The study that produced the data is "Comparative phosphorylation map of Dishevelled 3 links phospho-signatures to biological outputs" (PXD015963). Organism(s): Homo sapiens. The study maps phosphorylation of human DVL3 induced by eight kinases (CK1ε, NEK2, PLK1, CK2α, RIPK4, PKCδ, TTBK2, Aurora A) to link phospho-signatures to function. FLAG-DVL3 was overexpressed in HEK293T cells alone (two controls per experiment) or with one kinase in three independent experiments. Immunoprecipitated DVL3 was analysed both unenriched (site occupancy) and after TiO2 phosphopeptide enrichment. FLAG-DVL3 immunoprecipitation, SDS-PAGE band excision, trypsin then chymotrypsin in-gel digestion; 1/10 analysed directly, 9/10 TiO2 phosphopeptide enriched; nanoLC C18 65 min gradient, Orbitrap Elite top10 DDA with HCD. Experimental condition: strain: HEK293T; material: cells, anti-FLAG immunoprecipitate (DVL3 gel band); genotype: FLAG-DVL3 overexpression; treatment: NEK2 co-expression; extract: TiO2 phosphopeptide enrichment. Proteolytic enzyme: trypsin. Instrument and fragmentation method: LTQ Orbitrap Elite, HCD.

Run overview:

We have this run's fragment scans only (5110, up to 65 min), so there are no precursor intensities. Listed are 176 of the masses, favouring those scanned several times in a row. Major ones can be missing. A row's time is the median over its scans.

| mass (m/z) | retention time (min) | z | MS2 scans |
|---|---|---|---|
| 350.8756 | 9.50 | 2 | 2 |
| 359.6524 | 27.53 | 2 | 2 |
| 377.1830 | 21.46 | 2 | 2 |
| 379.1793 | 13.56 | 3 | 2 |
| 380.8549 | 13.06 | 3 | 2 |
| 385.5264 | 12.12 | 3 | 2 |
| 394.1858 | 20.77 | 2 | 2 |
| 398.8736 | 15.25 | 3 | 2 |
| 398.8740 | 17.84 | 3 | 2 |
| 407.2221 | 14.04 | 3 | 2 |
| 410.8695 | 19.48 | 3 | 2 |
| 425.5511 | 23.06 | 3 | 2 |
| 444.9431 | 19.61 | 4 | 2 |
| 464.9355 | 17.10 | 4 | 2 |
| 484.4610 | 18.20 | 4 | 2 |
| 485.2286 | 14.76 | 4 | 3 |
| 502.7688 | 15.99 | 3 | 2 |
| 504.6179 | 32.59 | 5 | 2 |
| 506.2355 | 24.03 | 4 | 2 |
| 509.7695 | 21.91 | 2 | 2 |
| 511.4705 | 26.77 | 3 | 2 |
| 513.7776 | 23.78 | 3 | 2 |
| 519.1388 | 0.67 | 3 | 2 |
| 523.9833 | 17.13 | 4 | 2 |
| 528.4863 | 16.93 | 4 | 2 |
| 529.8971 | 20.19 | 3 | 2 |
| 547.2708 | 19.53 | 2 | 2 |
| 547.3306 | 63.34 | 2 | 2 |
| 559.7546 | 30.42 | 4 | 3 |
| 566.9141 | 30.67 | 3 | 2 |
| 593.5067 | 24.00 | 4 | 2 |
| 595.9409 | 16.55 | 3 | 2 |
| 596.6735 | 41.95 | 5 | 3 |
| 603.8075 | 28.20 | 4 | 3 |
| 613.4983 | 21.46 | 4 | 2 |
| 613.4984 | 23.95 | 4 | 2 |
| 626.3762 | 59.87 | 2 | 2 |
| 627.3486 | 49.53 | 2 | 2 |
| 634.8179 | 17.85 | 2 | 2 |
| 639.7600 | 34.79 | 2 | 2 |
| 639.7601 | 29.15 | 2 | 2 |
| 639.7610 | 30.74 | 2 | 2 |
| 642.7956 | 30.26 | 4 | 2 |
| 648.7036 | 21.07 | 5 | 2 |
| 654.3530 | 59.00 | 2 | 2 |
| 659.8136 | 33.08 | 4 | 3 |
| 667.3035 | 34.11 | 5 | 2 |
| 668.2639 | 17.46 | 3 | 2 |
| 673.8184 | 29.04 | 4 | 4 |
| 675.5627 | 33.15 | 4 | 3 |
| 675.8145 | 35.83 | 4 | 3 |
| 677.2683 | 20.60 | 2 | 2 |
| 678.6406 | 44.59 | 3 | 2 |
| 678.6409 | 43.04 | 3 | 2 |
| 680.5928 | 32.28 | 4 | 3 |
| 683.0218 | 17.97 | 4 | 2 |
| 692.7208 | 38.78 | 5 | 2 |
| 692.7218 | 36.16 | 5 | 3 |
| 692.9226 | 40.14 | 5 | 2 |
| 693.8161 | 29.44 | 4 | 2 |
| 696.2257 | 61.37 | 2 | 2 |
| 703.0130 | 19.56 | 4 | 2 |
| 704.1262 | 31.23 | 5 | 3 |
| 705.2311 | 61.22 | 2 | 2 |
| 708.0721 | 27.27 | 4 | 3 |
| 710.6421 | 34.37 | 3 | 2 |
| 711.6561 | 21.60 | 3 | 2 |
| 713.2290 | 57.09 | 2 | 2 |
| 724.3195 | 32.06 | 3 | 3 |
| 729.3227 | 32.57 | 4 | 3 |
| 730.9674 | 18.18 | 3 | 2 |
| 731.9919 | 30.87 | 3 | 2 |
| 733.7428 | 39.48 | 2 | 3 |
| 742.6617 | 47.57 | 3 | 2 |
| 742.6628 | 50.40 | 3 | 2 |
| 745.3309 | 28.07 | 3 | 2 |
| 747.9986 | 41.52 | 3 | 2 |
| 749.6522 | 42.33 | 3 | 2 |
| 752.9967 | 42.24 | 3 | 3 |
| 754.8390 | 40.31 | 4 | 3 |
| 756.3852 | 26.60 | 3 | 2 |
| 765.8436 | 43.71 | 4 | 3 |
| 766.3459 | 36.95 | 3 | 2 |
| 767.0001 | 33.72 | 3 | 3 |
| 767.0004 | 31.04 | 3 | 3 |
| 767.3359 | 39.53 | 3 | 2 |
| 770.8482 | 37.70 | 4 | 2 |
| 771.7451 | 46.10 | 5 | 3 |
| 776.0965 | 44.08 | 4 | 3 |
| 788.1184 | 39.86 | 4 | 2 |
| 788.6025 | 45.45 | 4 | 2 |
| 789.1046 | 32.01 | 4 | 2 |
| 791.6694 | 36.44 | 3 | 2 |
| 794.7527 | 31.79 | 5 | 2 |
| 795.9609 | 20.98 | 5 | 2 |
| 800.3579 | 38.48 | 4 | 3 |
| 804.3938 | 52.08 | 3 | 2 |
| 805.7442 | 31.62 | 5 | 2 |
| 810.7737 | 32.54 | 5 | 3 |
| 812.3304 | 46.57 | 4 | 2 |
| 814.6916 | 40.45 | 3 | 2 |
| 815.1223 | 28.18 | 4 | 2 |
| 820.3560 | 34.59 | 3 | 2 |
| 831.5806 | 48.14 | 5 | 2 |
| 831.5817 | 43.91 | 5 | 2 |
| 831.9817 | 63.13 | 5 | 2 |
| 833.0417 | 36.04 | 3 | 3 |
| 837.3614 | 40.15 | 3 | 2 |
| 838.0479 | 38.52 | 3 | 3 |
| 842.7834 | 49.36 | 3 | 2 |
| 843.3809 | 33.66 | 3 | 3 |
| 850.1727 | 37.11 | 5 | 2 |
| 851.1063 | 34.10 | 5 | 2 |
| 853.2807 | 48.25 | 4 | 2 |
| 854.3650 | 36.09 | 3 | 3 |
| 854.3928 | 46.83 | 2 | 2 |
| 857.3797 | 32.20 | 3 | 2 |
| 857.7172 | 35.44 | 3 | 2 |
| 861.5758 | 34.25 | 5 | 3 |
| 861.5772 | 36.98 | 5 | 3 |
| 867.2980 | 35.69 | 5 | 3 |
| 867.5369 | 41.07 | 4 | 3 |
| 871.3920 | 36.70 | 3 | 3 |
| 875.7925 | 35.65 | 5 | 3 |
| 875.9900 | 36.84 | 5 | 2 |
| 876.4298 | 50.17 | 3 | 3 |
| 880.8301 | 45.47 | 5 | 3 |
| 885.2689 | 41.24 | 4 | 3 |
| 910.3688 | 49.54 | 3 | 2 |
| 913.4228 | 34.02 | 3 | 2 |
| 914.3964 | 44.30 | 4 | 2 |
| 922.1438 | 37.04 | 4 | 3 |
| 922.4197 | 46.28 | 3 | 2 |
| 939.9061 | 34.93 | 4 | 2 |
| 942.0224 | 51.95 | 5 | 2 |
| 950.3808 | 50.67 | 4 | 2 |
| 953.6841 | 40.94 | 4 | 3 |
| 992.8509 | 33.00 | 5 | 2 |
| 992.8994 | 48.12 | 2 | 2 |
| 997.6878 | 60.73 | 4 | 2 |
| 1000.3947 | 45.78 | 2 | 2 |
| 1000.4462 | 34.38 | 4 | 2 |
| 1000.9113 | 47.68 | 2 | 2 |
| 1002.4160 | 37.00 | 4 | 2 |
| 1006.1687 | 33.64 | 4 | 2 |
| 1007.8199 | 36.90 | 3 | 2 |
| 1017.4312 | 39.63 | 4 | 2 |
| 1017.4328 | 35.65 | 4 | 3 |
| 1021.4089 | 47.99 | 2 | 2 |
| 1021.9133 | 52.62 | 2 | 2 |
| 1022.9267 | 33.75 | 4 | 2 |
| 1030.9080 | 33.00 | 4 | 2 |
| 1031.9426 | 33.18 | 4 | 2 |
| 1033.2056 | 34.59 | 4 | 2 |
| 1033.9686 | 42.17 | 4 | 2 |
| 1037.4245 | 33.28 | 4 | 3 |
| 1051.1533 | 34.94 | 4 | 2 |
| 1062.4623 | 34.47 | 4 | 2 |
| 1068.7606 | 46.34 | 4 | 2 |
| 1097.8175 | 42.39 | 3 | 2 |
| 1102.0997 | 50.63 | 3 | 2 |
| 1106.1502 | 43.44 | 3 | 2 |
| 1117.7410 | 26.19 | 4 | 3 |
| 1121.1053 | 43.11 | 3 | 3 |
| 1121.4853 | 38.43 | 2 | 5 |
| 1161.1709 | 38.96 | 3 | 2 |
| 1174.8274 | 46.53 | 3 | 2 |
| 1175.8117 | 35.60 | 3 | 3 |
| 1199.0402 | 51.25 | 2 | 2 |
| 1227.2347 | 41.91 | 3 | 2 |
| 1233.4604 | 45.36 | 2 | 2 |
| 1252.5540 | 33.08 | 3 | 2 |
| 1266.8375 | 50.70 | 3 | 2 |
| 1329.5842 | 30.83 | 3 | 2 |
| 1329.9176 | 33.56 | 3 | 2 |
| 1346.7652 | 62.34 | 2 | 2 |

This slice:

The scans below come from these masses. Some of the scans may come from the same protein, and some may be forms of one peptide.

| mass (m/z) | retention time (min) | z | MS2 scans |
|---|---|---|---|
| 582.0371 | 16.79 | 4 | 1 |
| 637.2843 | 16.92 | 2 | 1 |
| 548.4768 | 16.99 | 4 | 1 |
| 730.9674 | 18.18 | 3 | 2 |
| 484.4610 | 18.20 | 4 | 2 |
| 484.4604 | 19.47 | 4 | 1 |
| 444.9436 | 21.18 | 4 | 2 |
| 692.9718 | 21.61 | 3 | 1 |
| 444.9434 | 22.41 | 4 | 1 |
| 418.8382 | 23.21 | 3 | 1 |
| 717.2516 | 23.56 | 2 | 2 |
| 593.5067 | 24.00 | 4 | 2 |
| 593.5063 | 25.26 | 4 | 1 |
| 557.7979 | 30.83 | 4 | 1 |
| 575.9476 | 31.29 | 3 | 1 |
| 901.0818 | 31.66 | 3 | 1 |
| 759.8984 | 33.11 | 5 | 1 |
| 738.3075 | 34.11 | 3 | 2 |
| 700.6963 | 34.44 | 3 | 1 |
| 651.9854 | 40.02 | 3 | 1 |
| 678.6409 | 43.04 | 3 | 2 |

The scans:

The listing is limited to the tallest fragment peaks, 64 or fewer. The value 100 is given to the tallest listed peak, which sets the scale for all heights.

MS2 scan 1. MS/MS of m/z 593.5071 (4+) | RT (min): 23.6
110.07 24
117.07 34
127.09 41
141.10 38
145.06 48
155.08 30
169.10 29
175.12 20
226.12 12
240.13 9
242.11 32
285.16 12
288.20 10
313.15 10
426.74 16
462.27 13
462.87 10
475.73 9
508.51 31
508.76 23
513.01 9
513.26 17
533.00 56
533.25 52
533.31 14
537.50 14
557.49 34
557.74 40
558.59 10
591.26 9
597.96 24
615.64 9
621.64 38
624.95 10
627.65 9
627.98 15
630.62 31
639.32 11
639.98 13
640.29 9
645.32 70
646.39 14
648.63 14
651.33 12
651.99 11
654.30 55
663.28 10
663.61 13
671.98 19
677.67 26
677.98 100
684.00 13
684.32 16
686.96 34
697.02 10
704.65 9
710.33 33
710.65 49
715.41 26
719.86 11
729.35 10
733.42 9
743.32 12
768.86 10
Fragment ions:
145.06 → b2
557.74 → y19 4+ M+1
117.07 → a2
686.96 → y17 3+
557.49 → y19 4+
242.11 → b3
715.41 → y7-H3PO4
110.07 → H immonium
175.12 → y1
426.74 → y8-H3PO4 2+
646.39 → y6
533.31 → y5
462.27 → y4
663.61 → y16 3+ M+1
226.12 → GPA internal
285.16 → a4
768.86 → y13-H3PO4 2+
313.15 → b4
663.28 → y16 3+
288.20 → y2
475.73 → y8 2+
240.13 → PAA internal
591.26 → y14 3+
Candidate: SGPAASEHS[Phospho]HRSHHS[Phospho]LASSLR
Probability correct: 45%
Runners-up: SGPAASEHSHRS[Phospho]HHS[Phospho]LASSLR, probability 30%; SGPAAS[Phospho]EHSHRSHHS[Phospho]LASSLR, probability 15%
These differ only in where the modification sits.
From: Segment polarity protein dishevelled homolog DVL-3 (DVL3, Q92997)

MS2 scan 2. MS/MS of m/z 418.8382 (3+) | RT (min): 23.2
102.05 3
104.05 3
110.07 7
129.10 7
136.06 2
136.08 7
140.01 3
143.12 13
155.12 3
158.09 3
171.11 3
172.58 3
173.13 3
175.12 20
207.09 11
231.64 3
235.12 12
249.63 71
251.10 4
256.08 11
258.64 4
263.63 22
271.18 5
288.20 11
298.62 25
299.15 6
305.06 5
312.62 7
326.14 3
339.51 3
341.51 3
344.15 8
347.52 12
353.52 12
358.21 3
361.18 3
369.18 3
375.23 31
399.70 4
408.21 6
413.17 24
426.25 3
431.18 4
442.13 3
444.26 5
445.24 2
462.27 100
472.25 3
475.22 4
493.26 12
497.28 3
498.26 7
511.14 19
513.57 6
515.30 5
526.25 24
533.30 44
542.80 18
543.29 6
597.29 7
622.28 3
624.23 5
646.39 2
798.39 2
Fragment ions:
462.27 → y4
533.30 → y5
375.23 → y3
413.17 → p-NH3 3+
175.12 → y1
511.14 → b4-H3PO4
207.09 → b2-H3PO4
256.08 → b4-H3PO4 2+
288.20 → y2
344.15 → b3-H3PO4
110.07 → H immonium
312.62 → b5-H3PO4 2+
271.18 → y2-NH3
515.30 → y5-H2O
624.23 → b5-H3PO4
444.26 → y4-H2O
305.06 → b2
158.09 → y1-NH3
231.64 → y4 2+
442.13 → b3
358.21 → y3-NH3
140.01 → a1
172.58 → b3-H3PO4 2+
646.39 → y6
445.24 → y4-NH3
Candidate: S[Phospho]HHS[Phospho]LASSLR
Probability correct: 99%
From: Segment polarity protein dishevelled homolog DVL-3 (DVL3, Q92997)

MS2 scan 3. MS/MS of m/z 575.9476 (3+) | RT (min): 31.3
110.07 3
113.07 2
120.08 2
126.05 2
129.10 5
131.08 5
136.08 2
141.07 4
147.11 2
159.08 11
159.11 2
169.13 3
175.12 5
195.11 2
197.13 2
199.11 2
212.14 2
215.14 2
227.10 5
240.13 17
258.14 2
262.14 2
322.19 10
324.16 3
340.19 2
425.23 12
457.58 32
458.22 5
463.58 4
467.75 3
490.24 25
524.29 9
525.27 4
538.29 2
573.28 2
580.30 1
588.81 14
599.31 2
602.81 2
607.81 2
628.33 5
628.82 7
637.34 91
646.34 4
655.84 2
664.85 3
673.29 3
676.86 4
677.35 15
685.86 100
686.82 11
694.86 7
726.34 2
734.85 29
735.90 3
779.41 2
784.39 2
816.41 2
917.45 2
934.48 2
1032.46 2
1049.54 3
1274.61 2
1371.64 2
Fragment ions:
685.86 → y12-H3PO4 2+
637.34 → y11-H3PO4 2+
734.85 → y12 2+
490.24 → y12 3+
240.13 → b3-H2O
588.81 → y10-H3PO4 2+
159.08 → b2
322.19 → y2
524.29 → y9-H3PO4 2+
131.08 → a2
175.12 → y1
227.10 → PE internal
141.07 → b2-H2O
324.16 → PPE internal
169.13 → VP-CO internal
467.75 → y8-H3PO4 2+
199.11 → PE-CO internal
1032.46 → y8
726.34 → y12-NH3 2+
195.11 → PP internal
573.28 → y9 2+
784.39 → y13 2+
1371.64 → y11
120.08 → F immonium
197.13 → VP internal
934.48 → y8-H3PO4
340.19 → PEL internal
599.31 → PELTAS internal
258.14 → b3
538.29 → PPELT internal
215.14 → LT internal
Candidate: ASVPPELTASRQS[Phospho]FR
Probability correct: 55%
Runners-up: ASVPPELTAS[Phospho]RQSFR, probability 25%; ASVPPELT[Phospho]ASRQSFR, probability 15%
These differ only in where the modification sits.
From: Segment polarity protein dishevelled homolog DVL-3 (DVL3, Q92997)

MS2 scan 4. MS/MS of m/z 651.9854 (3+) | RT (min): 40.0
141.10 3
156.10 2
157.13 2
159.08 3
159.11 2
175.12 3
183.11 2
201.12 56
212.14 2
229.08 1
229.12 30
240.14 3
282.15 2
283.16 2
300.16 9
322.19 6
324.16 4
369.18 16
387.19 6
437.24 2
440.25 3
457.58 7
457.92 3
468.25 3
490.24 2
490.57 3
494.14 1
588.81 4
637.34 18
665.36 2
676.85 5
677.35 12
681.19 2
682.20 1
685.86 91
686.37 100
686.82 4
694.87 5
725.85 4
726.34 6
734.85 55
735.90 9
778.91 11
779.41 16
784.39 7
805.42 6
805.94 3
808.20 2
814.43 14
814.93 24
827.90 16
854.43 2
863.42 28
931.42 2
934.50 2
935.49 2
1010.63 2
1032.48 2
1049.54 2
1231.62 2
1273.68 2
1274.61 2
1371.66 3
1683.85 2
Fragment ions:
686.37 → y12-H3PO4 2+ M+1
685.86 → y12-H3PO4 2+
201.12 → a2
734.85 → y12 2+
229.12 → b2
863.42 → y15 2+
814.93 → y15-H3PO4 2+ M+1
637.34 → y11-H3PO4 2+
779.41 → y14-H3PO4 2+ M+1
827.90 → y14 2+
369.18 → b4-H2O
814.43 → y15-H3PO4 2+
778.91 → y14-H3PO4 2+
300.16 → b3
784.39 → y13 2+
322.19 → y2
387.19 → b4
726.34 → y12-NH3 2+
588.81 → y10-H3PO4 2+
725.85 → y12-H2O 2+
324.16 → PPE internal
468.25 → b5-H2O
175.12 → y1
1371.66 → y11
159.08 → AS internal
1273.68 → y11-H3PO4
1032.48 → y8
931.42 → y7
282.15 → b3-H2O
437.24 → PPEL internal
Candidate: DLASVPPELTASRQS[Phospho]FR
Probability correct: 65%
Runners-up: DLASVPPELTAS[Phospho]RQSFR, probability 30%
These differ only in where the modification sits.
From: Segment polarity protein dishevelled homolog DVL-3 (DVL3, Q92997)

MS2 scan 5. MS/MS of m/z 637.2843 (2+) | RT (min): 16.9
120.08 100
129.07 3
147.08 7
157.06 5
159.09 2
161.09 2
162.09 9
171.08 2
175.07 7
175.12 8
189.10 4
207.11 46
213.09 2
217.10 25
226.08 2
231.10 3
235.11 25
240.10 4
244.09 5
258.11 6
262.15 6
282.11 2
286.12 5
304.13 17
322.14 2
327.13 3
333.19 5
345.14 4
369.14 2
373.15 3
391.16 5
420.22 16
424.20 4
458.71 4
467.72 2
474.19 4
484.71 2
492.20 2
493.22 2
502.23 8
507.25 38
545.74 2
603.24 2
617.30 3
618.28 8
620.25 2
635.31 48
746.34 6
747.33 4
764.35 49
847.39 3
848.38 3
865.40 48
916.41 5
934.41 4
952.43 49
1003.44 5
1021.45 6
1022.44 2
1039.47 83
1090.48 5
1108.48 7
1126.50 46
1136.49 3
Fragment ions:
120.08 → F immonium
1039.47 → y10
764.35 → y7
952.43 → y9
635.31 → y6
865.40 → y8
1126.50 → y11
207.11 → a2
507.25 → y5
217.10 → b2-H2O
235.11 → b2
304.13 → b3-H2O
420.22 → y4
618.28 → y6-NH3
175.12 → y1
147.08 → SS-CO internal
1108.48 → y11-H2O
175.07 → SS internal
258.11 → EQ internal
262.15 → y2
1021.45 → y10-H2O
746.34 → y7-H2O
333.19 → y3
391.16 → b4-H2O
157.06 → SS-H2O internal
345.14 → EQS internal
747.33 → y7-NH3
240.10 → EQ-H2O internal
424.20 → y8-H2O 2+
231.10 → TE internal
617.30 → y6-H2O
848.38 → y8-NH3
847.39 → y8-H2O
327.13 → EQS-H2O internal
1022.44 → y10-NH3
322.14 → b3
213.09 → TE-H2O internal
467.72 → y9-H2O 2+
492.20 → b5-H2O
Candidate: FSSSTEQSSASR
Probability correct: 99%
From: Segment polarity protein dishevelled homolog DVL-3 (DVL3, Q92997) (or a close relative)

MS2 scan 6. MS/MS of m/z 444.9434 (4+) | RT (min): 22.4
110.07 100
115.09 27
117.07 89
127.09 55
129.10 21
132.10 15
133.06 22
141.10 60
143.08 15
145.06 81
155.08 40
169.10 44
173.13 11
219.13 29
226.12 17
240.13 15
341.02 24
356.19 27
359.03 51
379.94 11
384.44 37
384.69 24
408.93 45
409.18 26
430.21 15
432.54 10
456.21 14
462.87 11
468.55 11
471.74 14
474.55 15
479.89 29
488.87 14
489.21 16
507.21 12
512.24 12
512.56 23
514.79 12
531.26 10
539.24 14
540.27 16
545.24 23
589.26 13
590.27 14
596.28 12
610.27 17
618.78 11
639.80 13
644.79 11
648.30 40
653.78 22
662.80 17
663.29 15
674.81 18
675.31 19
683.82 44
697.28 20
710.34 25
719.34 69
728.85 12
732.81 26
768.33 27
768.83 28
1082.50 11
Fragment ions:
110.07 → H immonium
117.07 → a2
145.06 → b2
719.34 → y13-H3PO4 2+
141.10 → PA-CO internal
127.09 → GP-CO internal
408.93 → y14 4+
683.82 → y12-H3PO4 2+
169.10 → PA internal
648.30 → y11-H3PO4 2+
155.08 → GP internal
219.13 → y2
768.83 → y13 2+ M+1
768.33 → y13 2+
356.19 → y3
115.09 → AA-CO internal
732.81 → y12 2+
409.18 → y14 4+ M+1
512.56 → y13 3+
653.78 → y10 2+
697.28 → y11 2+
226.12 → GPA internal
540.27 → y9-H3PO4 2+
489.21 → y12 3+ M+1
132.10 → y1
143.08 → AA internal
240.13 → PAA internal
456.21 → PAASE internal
471.74 → y8-H3PO4 2+
488.87 → y12 3+
589.26 → y9 2+
Candidate: SGPAASEHS[Phospho]HRSHHSL
Probability correct: 55%
Runners-up: SGPAASEHSHRS[Phospho]HHSL, probability 45%
These differ only in where the modification sits.
From: Segment polarity protein dishevelled homolog DVL-3 (DVL3, Q92997)

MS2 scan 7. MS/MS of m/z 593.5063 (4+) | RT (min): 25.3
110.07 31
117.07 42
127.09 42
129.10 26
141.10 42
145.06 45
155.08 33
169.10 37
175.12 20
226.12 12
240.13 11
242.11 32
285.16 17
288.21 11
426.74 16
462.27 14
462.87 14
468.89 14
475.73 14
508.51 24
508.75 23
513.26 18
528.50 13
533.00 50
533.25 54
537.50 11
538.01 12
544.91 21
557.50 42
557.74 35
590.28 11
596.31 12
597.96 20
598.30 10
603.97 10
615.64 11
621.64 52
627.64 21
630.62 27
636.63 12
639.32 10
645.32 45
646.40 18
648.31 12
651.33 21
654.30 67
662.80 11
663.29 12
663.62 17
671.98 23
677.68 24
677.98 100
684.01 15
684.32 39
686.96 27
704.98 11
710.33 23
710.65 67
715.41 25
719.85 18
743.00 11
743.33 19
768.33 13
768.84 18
Fragment ions:
710.65 → y18 3+
145.06 → b2
557.50 → y19 4+
117.07 → a2
242.11 → b3
110.07 → H immonium
686.96 → y17 3+
715.41 → y7-H3PO4
175.12 → y1
646.40 → y6
663.62 → y16 3+ M+1
426.74 → y8-H3PO4 2+
462.27 → y4
475.73 → y8 2+
663.29 → y16 3+
226.12 → GPA internal
240.13 → PAA internal
743.00 → y19 3+
288.21 → y2
Candidate: SGPAAS[Phospho]EHSHRSHHS[Phospho]LASSLR
Probability correct: 40%
Runners-up: SGPAASEHS[Phospho]HRSHHS[Phospho]LASSLR, probability 35%; SGPAASEHSHRS[Phospho]HHS[Phospho]LASSLR, probability 15%
These differ only in where the modification sits.
From: Segment polarity protein dishevelled homolog DVL-3 (DVL3, Q92997)

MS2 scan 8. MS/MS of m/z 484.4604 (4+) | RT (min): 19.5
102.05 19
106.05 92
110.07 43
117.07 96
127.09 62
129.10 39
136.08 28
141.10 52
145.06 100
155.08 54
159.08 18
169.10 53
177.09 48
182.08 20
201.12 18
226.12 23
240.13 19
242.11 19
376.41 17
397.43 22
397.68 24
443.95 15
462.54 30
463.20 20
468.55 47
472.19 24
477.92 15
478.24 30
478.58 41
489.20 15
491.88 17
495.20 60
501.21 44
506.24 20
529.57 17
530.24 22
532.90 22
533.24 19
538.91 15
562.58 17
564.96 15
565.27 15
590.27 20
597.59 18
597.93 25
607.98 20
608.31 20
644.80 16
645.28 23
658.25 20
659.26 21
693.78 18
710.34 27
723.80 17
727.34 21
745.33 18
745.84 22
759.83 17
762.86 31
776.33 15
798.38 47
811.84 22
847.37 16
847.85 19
Fragment ions:
145.06 → b2
117.07 → a2
106.05 → y1
177.09 → y2
798.38 → y15-H3PO4 2+
110.07 → H immonium
762.86 → y14-H3PO4 2+
597.93 → y16 3+ M+1
226.12 → GPA internal
811.84 → y14 2+
727.34 → y13-H3PO4 2+
102.05 → E immonium
240.13 → PAA internal
242.11 → b3
597.59 → y16 3+
159.08 → y2-H2O
723.80 → y12-H2O 2+
847.37 → y15 2+
776.33 → y13 2+
Candidate: SGPAASEHS[Phospho]HRSHHSLAS
Probability correct: 30%
Runners-up: SGPAASEHSHRSHHS[Phospho]LAS, probability 25%; SGPAASEHSHRS[Phospho]HHSLAS, probability 20%; SGPAAS[Phospho]EHSHRSHHSLAS, probability 10%
These differ only in where the modification sits.
From: Segment polarity protein dishevelled homolog DVL-3 (DVL3, Q92997)

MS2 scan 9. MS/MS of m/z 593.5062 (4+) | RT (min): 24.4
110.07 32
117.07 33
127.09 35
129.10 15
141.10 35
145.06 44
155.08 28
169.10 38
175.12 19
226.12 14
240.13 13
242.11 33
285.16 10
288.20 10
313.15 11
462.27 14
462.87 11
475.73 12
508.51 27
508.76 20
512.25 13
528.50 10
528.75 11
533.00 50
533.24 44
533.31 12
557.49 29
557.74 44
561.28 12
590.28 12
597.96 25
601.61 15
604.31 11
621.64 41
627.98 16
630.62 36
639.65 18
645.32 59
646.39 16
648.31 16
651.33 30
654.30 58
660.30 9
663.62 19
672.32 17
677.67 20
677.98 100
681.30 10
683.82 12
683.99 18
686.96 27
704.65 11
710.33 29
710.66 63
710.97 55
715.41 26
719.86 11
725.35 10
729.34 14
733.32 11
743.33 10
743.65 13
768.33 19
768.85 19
Against scan 2, this peptide measures about 1116.50 Da heavier. Recurring here: scan 2's y1, y2, y4, y5 and y6.
Fragment ions:
145.06 → b2
242.11 → b3
117.07 → a2
110.07 → H immonium
686.96 → y17 3+
715.41 → y7-H3PO4
175.12 → y1
768.85 → y13-H3PO4 2+
646.39 → y6
462.27 → y4
226.12 → GPA internal
240.13 → PAA internal
475.73 → y8 2+
533.31 → y5
313.15 → b4
725.35 → y12-H3PO4 2+
288.20 → y2
285.16 → a4
Candidate: SGPAASEHSHRS[Phospho]HHS[Phospho]LASSLR
Probability correct: 60%
Runners-up: SGPAASEHS[Phospho]HRSHHS[Phospho]LASSLR, probability 25%; SGPAAS[Phospho]EHSHRSHHS[Phospho]LASSLR, probability 15%
These differ only in where the modification sits.
From: Segment polarity protein dishevelled homolog DVL-3 (DVL3, Q92997)

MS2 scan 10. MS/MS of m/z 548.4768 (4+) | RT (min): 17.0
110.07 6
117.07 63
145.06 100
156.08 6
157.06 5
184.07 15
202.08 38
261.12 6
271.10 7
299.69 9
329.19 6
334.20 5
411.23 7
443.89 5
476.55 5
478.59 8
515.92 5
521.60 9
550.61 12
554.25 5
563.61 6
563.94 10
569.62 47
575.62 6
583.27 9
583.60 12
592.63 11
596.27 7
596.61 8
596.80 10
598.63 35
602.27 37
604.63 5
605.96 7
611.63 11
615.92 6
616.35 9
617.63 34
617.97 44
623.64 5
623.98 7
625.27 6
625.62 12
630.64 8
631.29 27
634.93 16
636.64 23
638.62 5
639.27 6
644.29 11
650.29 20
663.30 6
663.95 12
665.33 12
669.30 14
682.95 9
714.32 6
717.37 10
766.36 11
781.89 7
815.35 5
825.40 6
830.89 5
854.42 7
Fragment ions:
145.06 → b2
117.07 → a2
202.08 → b3
634.93 → y16 3+
184.07 → b3-H2O
663.95 → y17 3+
665.33 → y11-H3PO4 2+
766.36 → y13-H3PO4 2+
596.80 → y10-H3PO4 2+
299.69 → y5 2+
682.95 → y18 3+
271.10 → b4-H2O
329.19 → y3
714.32 → y11 2+
110.07 → H immonium
615.92 → y15 3+
334.20 → y6-H3PO4 2+
476.55 → y11 3+
815.35 → y13 2+
830.89 → y14-H3PO4 2+
Candidate: SGGSGSESDHTTRS[Phospho]S[Phospho]LRGPR
Probability correct: 35%
Runners-up: SGGSGSESDHT[Phospho]TRSS[Phospho]LRGPR, probability 20%; SGGSGSESDHTT[Phospho]RSS[Phospho]LRGPR, probability 20%; SGGSGSESDHT[Phospho]TRS[Phospho]SLRGPR, probability 10%; other, probability 15%
These differ only in where the modification sits.
From: Segment polarity protein dishevelled homolog DVL-3 (DVL3, Q92997)

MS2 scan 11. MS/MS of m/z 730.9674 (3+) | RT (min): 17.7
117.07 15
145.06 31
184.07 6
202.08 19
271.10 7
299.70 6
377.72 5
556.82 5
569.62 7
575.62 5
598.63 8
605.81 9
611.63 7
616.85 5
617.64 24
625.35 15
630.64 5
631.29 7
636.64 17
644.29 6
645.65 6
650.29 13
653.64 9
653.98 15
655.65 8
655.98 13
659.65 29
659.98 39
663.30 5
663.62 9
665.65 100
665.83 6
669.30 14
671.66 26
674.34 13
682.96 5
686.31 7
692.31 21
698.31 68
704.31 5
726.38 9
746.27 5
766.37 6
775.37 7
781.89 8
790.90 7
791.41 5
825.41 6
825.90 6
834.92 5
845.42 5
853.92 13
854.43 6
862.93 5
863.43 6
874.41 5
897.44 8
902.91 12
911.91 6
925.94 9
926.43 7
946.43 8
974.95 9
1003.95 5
Fragment ions:
698.31 → p-H3PO4 3+
145.06 → b2
202.08 → b3
625.35 → y11-H3PO4 2+
117.07 → a2
674.34 → y11 2+
902.91 → y16-H3PO4 2+
605.81 → y10 2+
726.38 → y13-H3PO4 2+
974.95 → y18-H3PO4 2+
946.43 → y17-H3PO4 2+
775.37 → y13 2+
790.90 → y14-H3PO4 2+
271.10 → b4-H2O
665.83 → y11-NH3 2+
766.37 → y13-H2O 2+
299.70 → y5 2+
184.07 → b3-H2O
556.82 → y10-H3PO4 2+
874.41 → y15-H3PO4 2+
377.72 → y7-H3PO4 2+
746.27 → b9-H3PO4
Candidate: SGGSGS[Phospho]ESDHTTRSS[Phospho]LRGPR
Probability correct: 25%
Runners-up: SGGSGS[Phospho]ESDHTTRS[Phospho]SLRGPR, probability 20%; SGGS[Phospho]GSESDHTTRSS[Phospho]LRGPR, probability 15%; SGGS[Phospho]GSESDHTTRS[Phospho]SLRGPR, probability 10%; other, probability 30%
These differ only in where the modification sits.
From: Segment polarity protein dishevelled homolog DVL-3 (DVL3, Q92997), if the peptide is right

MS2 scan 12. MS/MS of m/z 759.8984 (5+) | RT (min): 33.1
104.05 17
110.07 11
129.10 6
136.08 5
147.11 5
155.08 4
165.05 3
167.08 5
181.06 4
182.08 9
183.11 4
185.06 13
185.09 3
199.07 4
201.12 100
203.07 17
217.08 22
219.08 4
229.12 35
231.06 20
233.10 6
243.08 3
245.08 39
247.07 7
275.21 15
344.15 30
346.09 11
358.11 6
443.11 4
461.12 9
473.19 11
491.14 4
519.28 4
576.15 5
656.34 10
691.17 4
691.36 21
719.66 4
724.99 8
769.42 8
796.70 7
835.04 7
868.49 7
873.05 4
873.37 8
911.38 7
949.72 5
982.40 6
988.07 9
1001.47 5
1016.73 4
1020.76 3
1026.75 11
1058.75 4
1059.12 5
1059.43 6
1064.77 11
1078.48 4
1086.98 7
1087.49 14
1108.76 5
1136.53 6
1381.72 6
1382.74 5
Fragment ions:
201.12 → a2
245.08 → DE internal
229.12 → b2
344.15 → b3
217.08 → DE-CO internal
691.36 → y12 2+
231.06 → DD internal
104.05 → M immonium
203.07 → DD-CO internal
275.21 → y2
1087.49 → y19 2+ M+1
473.19 → b4
1064.77 → y28 3+
346.09 → DDD internal
110.07 → H immonium
656.34 → y5
461.12 → DDDD internal
988.07 → y26 3+
769.42 → y6
724.99 → y19 3+
873.37 → y23 3+ M+1
247.07 → MD internal
1086.98 → y19 2+
911.38 → y24 3+
868.49 → y7
1381.72 → y12
1136.53 → y20 2+
129.10 → y1-H2O
949.72 → y25 3+
147.11 → y1
219.08 → MD-CO internal
491.14 → DEMD internal
519.28 → y4
873.05 → y23 3+
1078.48 → y19-NH3 2+
155.08 → PG internal
Candidate: DLDEMDDDDDDDDVGDHDDDHPGMEVVLHEDKK
Probability correct: 99%
From: 116 kDa U5 small nuclear ribonucleoprotein component (EFTUD2, Q15029)

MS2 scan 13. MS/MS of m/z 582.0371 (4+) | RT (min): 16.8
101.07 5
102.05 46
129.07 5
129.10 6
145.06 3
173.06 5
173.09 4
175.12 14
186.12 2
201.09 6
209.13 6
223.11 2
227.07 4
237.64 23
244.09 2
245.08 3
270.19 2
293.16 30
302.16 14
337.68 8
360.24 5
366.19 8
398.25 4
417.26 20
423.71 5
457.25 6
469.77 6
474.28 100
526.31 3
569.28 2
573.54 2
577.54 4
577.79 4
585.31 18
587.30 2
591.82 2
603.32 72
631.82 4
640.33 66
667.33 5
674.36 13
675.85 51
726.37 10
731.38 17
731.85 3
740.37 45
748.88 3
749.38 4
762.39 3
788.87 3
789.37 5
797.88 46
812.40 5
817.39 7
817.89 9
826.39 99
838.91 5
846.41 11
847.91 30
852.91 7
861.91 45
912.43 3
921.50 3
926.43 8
Fragment ions:
474.28 → y5
826.39 → b14 2+
603.32 → y6
640.33 → b10 2+
675.85 → b11 2+
102.05 → E immonium
797.88 → b13 2+
740.37 → b12 2+
861.91 → b15 2+
293.16 → y6-H2O 2+
237.64 → y5 2+
417.26 → y4
585.31 → y6-H2O
731.38 → y8
302.16 → y6 2+
175.12 → y1
674.36 → y7
846.41 → y9
817.89 → b14-NH3 2+
926.43 → b16 2+
337.68 → y7 2+
366.19 → y8 2+
852.91 → b15-H2O 2+
817.39 → b14-H2O 2+
457.25 → y5-NH3
201.09 → AE internal
469.77 → b7 2+
209.13 → y4 2+
360.24 → y3
789.37 → b13-NH3 2+
667.33 → b11-NH3 2+
101.07 → Q immonium
173.06 → DG internal
129.07 → GA internal
423.71 → y9 2+
577.54 → p-H2O 4+
631.82 → b10-NH3 2+
173.09 → AE-CO internal
577.79 → p-H2O 4+ M+1
398.25 → b3
227.07 → ED-H2O internal
788.87 → b13-H2O 2+
526.31 → b4
245.08 → ED internal
145.06 → DG-CO internal
731.85 → b12-NH3 2+
921.50 → b7-NH3
186.12 → GK internal
270.19 → b2
244.09 → DGA internal
Candidate: RLQQQQRPEDAEDGAEGGGKR
Probability correct: 99%
From: RNA cytosine C(5)-methyltransferase NSUN2 (NSUN2, Q08J23)

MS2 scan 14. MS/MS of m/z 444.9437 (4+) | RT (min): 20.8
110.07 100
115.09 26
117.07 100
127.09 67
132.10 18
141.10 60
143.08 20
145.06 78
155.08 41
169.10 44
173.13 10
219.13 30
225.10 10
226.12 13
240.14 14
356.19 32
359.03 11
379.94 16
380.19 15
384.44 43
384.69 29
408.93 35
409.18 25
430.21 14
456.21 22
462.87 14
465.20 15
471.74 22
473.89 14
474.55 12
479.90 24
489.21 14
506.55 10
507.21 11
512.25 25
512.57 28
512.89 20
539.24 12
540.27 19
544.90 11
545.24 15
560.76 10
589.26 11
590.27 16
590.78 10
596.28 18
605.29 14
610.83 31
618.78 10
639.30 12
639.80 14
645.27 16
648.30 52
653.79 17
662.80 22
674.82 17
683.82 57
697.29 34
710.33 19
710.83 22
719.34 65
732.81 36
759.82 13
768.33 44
Fragment ions:
110.07 → H immonium
117.07 → a2
145.06 → b2
127.09 → GP-CO internal
719.34 → y13-H3PO4 2+
141.10 → PA-CO internal
683.82 → y12-H3PO4 2+
648.30 → y11-H3PO4 2+
169.10 → PA internal
768.33 → y13 2+
155.08 → GP internal
732.81 → y12 2+
408.93 → y14 4+
697.29 → y11 2+
356.19 → y3
219.13 → y2
115.09 → AA-CO internal
409.18 → y14 4+ M+1
471.74 → y8-H3PO4 2+
143.08 → AA internal
540.27 → y9-H3PO4 2+
132.10 → y1
645.27 → y10-NH3 2+
465.20 → y11 3+
545.24 → y14 3+ M+1
240.14 → PAA internal
226.12 → GPA internal
589.26 → y9 2+
544.90 → y14 3+
225.10 → SH internal
Candidate: SGPAASEHS[Phospho]HRSHHSL
Probability correct: 60%
Runners-up: SGPAASEHSHRS[Phospho]HHSL, probability 40%
These differ only in where the modification sits.
From: Segment polarity protein dishevelled homolog DVL-3 (DVL3, Q92997)

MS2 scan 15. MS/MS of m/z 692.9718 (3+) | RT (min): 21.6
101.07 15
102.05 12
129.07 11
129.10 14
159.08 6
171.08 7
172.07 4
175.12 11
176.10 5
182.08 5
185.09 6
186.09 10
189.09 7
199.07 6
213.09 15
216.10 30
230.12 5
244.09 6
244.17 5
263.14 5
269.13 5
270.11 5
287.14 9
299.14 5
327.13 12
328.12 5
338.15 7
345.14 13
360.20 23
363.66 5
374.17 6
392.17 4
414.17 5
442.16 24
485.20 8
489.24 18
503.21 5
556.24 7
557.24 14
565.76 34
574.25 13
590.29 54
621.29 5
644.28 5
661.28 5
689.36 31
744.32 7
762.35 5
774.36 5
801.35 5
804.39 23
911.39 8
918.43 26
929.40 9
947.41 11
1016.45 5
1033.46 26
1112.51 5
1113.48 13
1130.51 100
Fragment ions:
1130.51 → y10
590.29 → y5
565.76 → y10 2+
689.36 → y6
216.10 → b2
1033.46 → y9
918.43 → y8
442.16 → PDND internal
804.39 → y7
360.20 → y3
489.24 → y4
101.07 → Q immonium
213.09 → PD internal
557.24 → y10-NH3 2+
1113.48 → y10-NH3
574.25 → b6
345.14 → b3
327.13 → b3-H2O
102.05 → E immonium
175.12 → y1
947.41 → b10
186.09 → GQ internal
929.40 → b10-H2O
287.14 → y5-NH3 2+
485.20 → b5-H2O
189.09 → ST internal
171.08 → ST-H2O internal
556.24 → b6-H2O
744.32 → b8-H2O
159.08 → SA internal
199.07 → b2-NH3
185.09 → PD-CO internal
244.09 → NE internal
374.17 → STGQ internal
328.12 → b3-NH3
1112.51 → y10-H2O
503.21 → b5
661.28 → b7
230.12 → SAA internal
414.17 → b4-H2O
Candidate: TNESAASTGQPDNDVTEGQR
Probability correct: 99%
From: RNA cytosine C(5)-methyltransferase NSUN2 (NSUN2, Q08J23)

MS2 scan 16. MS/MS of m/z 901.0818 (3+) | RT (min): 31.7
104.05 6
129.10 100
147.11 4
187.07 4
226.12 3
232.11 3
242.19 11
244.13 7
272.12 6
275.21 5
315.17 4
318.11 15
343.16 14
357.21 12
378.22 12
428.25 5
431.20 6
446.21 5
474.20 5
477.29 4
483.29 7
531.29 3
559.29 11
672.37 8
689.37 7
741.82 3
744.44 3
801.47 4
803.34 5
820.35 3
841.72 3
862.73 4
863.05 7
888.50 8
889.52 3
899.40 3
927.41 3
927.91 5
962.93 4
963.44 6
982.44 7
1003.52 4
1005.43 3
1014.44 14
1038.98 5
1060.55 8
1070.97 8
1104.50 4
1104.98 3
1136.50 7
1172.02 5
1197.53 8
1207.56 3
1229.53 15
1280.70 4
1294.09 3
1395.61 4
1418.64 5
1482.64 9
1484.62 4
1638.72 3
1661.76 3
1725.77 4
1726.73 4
Fragment ions:
129.10 → y1-H2O
318.11 → DAM internal
378.22 → y3
357.21 → b3
242.19 → b2
559.29 → b5
672.37 → b6
888.50 → y9
1060.55 → y11
244.13 → SGV internal
104.05 → M immonium
431.20 → DAMI internal
275.21 → y2
428.25 → b4
446.21 → KDAM internal
147.11 → y1
477.29 → y4
315.17 → KDA internal
801.47 → y8
1003.52 → y10
531.29 → a5
226.12 → SGV-H2O internal
744.44 → y7
Candidate: IKDAMICAGASGVSSCM[Oxidation]GDSGGPLVCKK
Probability correct: 90%
From: Chymotrypsinogen A (P00766, Bos taurus), a common contaminant

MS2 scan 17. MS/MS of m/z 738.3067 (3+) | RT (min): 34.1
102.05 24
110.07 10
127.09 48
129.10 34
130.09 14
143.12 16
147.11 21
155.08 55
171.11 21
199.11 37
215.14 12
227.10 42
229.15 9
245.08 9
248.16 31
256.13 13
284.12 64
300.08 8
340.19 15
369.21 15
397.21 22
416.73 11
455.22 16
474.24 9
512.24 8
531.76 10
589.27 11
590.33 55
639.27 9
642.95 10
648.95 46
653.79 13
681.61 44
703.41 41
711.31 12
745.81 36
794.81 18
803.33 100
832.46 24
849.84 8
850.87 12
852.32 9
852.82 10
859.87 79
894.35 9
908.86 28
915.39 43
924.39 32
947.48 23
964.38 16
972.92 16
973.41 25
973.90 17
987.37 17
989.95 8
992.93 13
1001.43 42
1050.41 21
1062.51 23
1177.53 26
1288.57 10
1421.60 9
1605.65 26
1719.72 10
Fragment ions:
803.33 → y14-H3PO4 2+
859.87 → y15-H3PO4 2+
284.12 → GPE internal
155.08 → GP internal
590.33 → y5
127.09 → GP-CO internal
681.61 → y17 3+
1001.43 → y18-H3PO4 2+
227.10 → PE internal
703.41 → y6
199.11 → PE-CO internal
745.81 → y13-H3PO4 2+
129.10 → y1-H2O
924.39 → y16-H3PO4 2+
248.16 → y2
908.86 → y15 2+
1605.65 → y14-H3PO4
1177.53 → y10
832.46 → y7
102.05 → E immonium
1062.51 → y9
947.48 → y8
397.21 → b4
171.11 → b2
1050.41 → y18 2+
147.11 → y1
794.81 → y13 2+
143.12 → a2
455.22 → PELD internal
972.92 → y17-H3PO4 2+
964.38 → y16-H2O 2+
369.21 → a4
340.19 → PEL internal
130.09 → y1-NH3
653.79 → y11 2+
711.31 → y12 2+
589.27 → y10 2+
416.73 → y7 2+
852.82 → y14 2+ M+1
1288.57 → y11-H2O
531.76 → y9 2+
474.24 → y8 2+
1421.60 → y12
245.08 → DE internal
852.32 → y14 2+
Candidate: IGPELDS[Phospho]DEDDDELGRETK
Probability correct: 99%
From: 116 kDa U5 small nuclear ribonucleoprotein component (EFTUD2, Q15029)

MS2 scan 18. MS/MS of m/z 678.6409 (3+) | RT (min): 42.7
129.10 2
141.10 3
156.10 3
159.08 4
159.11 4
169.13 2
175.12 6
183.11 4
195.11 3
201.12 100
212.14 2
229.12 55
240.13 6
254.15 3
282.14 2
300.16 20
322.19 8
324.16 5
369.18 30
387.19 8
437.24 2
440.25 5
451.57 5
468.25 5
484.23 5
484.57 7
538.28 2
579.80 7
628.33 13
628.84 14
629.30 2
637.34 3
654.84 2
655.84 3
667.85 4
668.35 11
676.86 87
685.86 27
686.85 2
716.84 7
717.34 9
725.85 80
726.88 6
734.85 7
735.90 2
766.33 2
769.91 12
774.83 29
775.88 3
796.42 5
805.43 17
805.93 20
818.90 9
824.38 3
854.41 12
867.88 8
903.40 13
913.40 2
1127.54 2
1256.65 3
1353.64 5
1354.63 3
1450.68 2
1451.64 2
Fragment ions:
201.12 → a2
725.85 → y12-H3PO4 2+
229.12 → b2
369.18 → b4-H2O
774.83 → y12 2+
300.16 → b3
903.40 → y15 2+
854.41 → y15-H3PO4 2+
818.90 → y14-H3PO4 2+
322.19 → y2
867.88 → y14 2+
387.19 → b4
175.12 → y1
324.16 → PPE internal
1353.64 → y11-H3PO4
468.25 → b5-H2O
159.08 → AS internal
195.11 → PP internal
824.38 → y13 2+
282.14 → b3-H2O
437.24 → PPEL internal
766.33 → y12-NH3 2+
1450.68 → y12-H3PO4
913.40 → y7-H3PO4
1127.54 → y9-H3PO4
Candidate: DLASVPPELTAS[Phospho]RQS[Phospho]FR
Probability correct: 80%
Runners-up: DLASVPPELT[Phospho]ASRQS[Phospho]FR, probability 10%; DLASVPPELT[Phospho]AS[Phospho]RQSFR, probability 5%
These differ only in where the modification sits.
From: Segment polarity protein dishevelled homolog DVL-3 (DVL3, Q92997)

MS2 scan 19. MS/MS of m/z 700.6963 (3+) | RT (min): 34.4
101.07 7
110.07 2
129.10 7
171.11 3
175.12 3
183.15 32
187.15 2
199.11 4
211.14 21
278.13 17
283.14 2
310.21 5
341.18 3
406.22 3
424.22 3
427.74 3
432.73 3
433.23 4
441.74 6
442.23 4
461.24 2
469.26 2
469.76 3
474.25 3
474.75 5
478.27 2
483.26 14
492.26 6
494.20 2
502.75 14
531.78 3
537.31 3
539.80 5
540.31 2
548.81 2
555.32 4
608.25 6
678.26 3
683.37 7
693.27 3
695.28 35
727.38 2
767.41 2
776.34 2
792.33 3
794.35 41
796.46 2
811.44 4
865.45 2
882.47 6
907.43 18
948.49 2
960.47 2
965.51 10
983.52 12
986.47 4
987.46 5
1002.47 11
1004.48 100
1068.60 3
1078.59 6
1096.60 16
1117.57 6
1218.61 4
Fragment ions:
1004.48 → y9
794.35 → y7
695.28 → y6
183.15 → LP-CO internal
211.14 → LP internal
907.43 → y8
278.13 → y2
1096.60 → b10
502.75 → y9 2+
483.26 → b9-H2O 2+
983.52 → b9
965.51 → b9-H2O
101.07 → Q immonium
683.37 → b6
492.26 → b9 2+
441.74 → b8 2+
882.47 → b8
608.25 → y5
1117.57 → y10
1078.59 → b10-H2O
987.46 → y9-NH3
310.21 → PIV internal
539.80 → b10-H2O 2+
986.47 → y9-H2O
199.11 → b2
1218.61 → y11
442.23 → b4
555.32 → b5
433.23 → b8-NH3 2+
811.44 → b7
171.11 → a2
537.31 → b5-H2O
175.12 → y1
432.73 → b8-H2O 2+
341.18 → PDK internal
424.22 → b4-H2O
406.22 → b7 2+
678.26 → y6-NH3
1068.60 → a10
865.45 → b8-NH3
548.81 → b10 2+
776.34 → y7-H2O
494.20 → y4
Candidate: TPDKLQQATLPIVSNTDCR
Probability correct: 99%
From: Chymotrypsinogen B (P00767, Bos taurus), a common contaminant

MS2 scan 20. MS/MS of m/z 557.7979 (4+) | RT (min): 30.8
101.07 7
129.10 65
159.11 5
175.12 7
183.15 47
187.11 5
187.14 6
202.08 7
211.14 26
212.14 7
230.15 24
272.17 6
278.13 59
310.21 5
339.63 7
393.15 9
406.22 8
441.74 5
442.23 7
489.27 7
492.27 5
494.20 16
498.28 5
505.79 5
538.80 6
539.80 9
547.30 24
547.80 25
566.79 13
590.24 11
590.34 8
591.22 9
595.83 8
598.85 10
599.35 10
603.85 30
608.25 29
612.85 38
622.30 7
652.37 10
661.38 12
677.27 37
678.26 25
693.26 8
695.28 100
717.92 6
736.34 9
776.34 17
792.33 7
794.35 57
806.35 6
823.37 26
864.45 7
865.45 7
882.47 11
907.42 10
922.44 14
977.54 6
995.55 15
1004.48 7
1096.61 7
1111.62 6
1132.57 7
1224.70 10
Against scan 19, this peptide measures about 128.10 Da heavier. The peaks in common include that scan's b4, b8, b8 2+, b9 2+ and b10. Shifted by that mass: that scan's y2 to 406.22 (y3 here), y4 to 622.30 (y5 here), y5 to 736.34 (y6 here), y6 to 823.37 (y7 here), y7 to 922.44 (y8 here).
Fragment ions:
129.10 → y1-H2O
823.37 → y7
922.44 → y8
566.79 → y10 2+
882.47 → b8
539.80 → b10-H2O 2+
736.34 → y6
406.22 → y3
101.07 → Q immonium
622.30 → y5
1132.57 → y10
442.23 → b4
865.45 → b8-NH3
1096.61 → b10
864.45 → b8-H2O
806.35 → y7-NH3
492.27 → b9 2+
441.74 → b8 2+
Candidate: TPDKLQQATLPIVSNTDCRK
Probability correct: 90%
From: Chymotrypsinogen B (P00767, Bos taurus), a common contaminant

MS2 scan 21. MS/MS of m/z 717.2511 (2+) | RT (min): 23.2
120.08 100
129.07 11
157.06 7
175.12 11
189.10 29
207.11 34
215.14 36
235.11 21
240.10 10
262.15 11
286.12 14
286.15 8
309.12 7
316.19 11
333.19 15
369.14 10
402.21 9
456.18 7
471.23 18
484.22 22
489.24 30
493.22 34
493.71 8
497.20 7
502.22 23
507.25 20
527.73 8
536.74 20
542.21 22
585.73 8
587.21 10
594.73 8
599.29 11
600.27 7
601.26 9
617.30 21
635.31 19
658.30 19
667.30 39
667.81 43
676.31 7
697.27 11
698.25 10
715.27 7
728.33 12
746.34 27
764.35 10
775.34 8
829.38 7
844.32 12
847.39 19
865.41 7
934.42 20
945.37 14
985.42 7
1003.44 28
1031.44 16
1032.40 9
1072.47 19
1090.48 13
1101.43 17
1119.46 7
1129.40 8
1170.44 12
Relative to scan 5, this peptide measures about 159.93 Da heavier. The peaks in common include that scan's b2, y1, y2 and y3.
Fragment ions:
120.08 → F immonium
207.11 → a2
489.24 → y5-H3PO4
746.34 → y7-H3PO4
235.11 → b2
617.30 → y6-H3PO4
934.42 → y9-H3PO4
847.39 → y8-H3PO4
1101.43 → y10-H3PO4
333.19 → y3
945.37 → y8
844.32 → y7
262.15 → y2
175.12 → y1
697.27 → y6-H2O
698.25 → y6-NH3
587.21 → y5
402.21 → y4-H3PO4
1032.40 → y9
594.73 → y11-H3PO4 2+
715.27 → y6
Candidate: FSS[Phospho]STEQSS[Phospho]ASR
Probability correct: 95%
From: Segment polarity protein dishevelled homolog DVL-3 (DVL3, Q92997) (or a close relative)

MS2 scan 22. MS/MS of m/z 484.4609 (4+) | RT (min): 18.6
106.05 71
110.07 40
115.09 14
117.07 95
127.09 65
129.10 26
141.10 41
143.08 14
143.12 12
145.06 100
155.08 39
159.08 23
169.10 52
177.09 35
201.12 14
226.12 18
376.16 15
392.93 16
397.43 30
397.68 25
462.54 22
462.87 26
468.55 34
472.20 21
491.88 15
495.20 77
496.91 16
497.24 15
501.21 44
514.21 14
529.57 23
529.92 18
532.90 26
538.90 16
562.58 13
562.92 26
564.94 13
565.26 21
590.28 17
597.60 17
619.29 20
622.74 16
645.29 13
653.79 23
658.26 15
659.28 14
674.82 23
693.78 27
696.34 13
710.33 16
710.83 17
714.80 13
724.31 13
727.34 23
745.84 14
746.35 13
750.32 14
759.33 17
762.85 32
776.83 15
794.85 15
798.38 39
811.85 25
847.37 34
Fragment ions:
145.06 → b2
117.07 → a2
106.05 → y1
110.07 → H immonium
798.38 → y15-H3PO4 2+
177.09 → y2
847.37 → y15 2+
762.85 → y14-H3PO4 2+
811.85 → y14 2+
159.08 → y2-H2O
727.34 → y13-H3PO4 2+
472.20 → b10-H3PO4 2+
226.12 → GPA internal
597.60 → y16 3+
659.28 → y11-H2O 2+
Candidate: SGPAASEHS[Phospho]HRSHHSLAS
Probability correct: 30%
Runners-up: SGPAASEHSHRSHHS[Phospho]LAS, probability 30%; SGPAASEHSHRS[Phospho]HHSLAS, probability 20%; SGPAAS[Phospho]EHSHRSHHSLAS, probability 10%
These differ only in where the modification sits.
From: Segment polarity protein dishevelled homolog DVL-3 (DVL3, Q92997)

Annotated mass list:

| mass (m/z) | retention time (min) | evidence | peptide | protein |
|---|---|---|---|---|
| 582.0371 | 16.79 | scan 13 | RLQQQQRPEDAEDGAEGGGKR | NSUN2 |
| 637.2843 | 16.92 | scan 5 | FSSSTEQSSASR | DVL3 (or a close relative) |
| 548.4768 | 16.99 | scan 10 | SGGSGSESDHTTRS[Phospho]S[Phospho]LRGPR (site uncertain) | DVL3 |
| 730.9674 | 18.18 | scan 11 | SGGSGS[Phospho]ESDHTTRSS[Phospho]LRGPR (only a guess) | DVL3, if the peptide is right |
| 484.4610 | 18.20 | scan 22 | SGPAASEHS[Phospho]HRSHHSLAS (site uncertain) | DVL3 |
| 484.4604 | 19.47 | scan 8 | SGPAASEHS[Phospho]HRSHHSLAS (site uncertain) | DVL3 |
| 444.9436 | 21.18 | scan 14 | SGPAASEHS[Phospho]HRSHHSL (site uncertain) | DVL3 |
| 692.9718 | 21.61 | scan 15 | TNESAASTGQPDNDVTEGQR | NSUN2 |
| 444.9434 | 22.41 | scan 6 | SGPAASEHS[Phospho]HRSHHSL (site uncertain) | DVL3 |
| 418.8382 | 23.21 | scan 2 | S[Phospho]HHS[Phospho]LASSLR | DVL3 |
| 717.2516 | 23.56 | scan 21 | FSS[Phospho]STEQSS[Phospho]ASR | DVL3 (or a close relative) |
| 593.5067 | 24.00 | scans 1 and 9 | SGPAASEHSHRS[Phospho]HHS[Phospho]LASSLR (site uncertain) | DVL3 |
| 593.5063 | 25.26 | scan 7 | SGPAAS[Phospho]EHSHRSHHS[Phospho]LASSLR (site uncertain) | DVL3 |
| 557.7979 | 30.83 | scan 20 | TPDKLQQATLPIVSNTDCRK | Chymotrypsinogen B (P00767) of Bos taurus, a contaminant |
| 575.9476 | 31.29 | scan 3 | ASVPPELTASRQS[Phospho]FR (site uncertain) | DVL3 |
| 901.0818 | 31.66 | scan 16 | IKDAMICAGASGVSSCM[Oxidation]GDSGGPLVCKK | Chymotrypsinogen A (P00766) of Bos taurus, a contaminant |
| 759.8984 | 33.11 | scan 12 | DLDEMDDDDDDDDVGDHDDDHPGMEVVLHEDKK | EFTUD2 |
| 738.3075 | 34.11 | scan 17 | IGPELDS[Phospho]DEDDDELGRETK | EFTUD2 |
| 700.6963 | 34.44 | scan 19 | TPDKLQQATLPIVSNTDCR | Chymotrypsinogen B (P00767) of Bos taurus, a contaminant |
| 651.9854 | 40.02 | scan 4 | DLASVPPELTASRQS[Phospho]FR (site uncertain) | DVL3 |
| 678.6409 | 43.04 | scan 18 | DLASVPPELTAS[Phospho]RQS[Phospho]FR (site uncertain) | DVL3 |

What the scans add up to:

- Scans 1, 2, 3, 4, 5, 6, 7, 8, 9, 10, 14, 18, 21 and 22: 8 peptides of Segment polarity protein dishevelled homolog DVL-3 (DVL3, Q92997). These scans cover residues 201-212, 598-617, 625-645 and 686-702 of its 716 residues. 1 of the peptides could also come from a close relative. Scan 11 may belong here too.
- Scans 12 and 17: 2 peptides of 116 kDa U5 small nuclear ribonucleoprotein component (EFTUD2, Q15029). These scans cover residues 13-64 of its 972 residues.
- Scans 13 and 15: 2 peptides of RNA cytosine C(5)-methyltransferase NSUN2 (NSUN2, Q08J23). These scans cover residues 9-29 and 718-737 of its 767 residues.
- Scans 19 and 20: 2 peptides of Chymotrypsinogen B (P00767, Bos taurus), a common contaminant. These scans cover residues 151-170 of its 245 residues.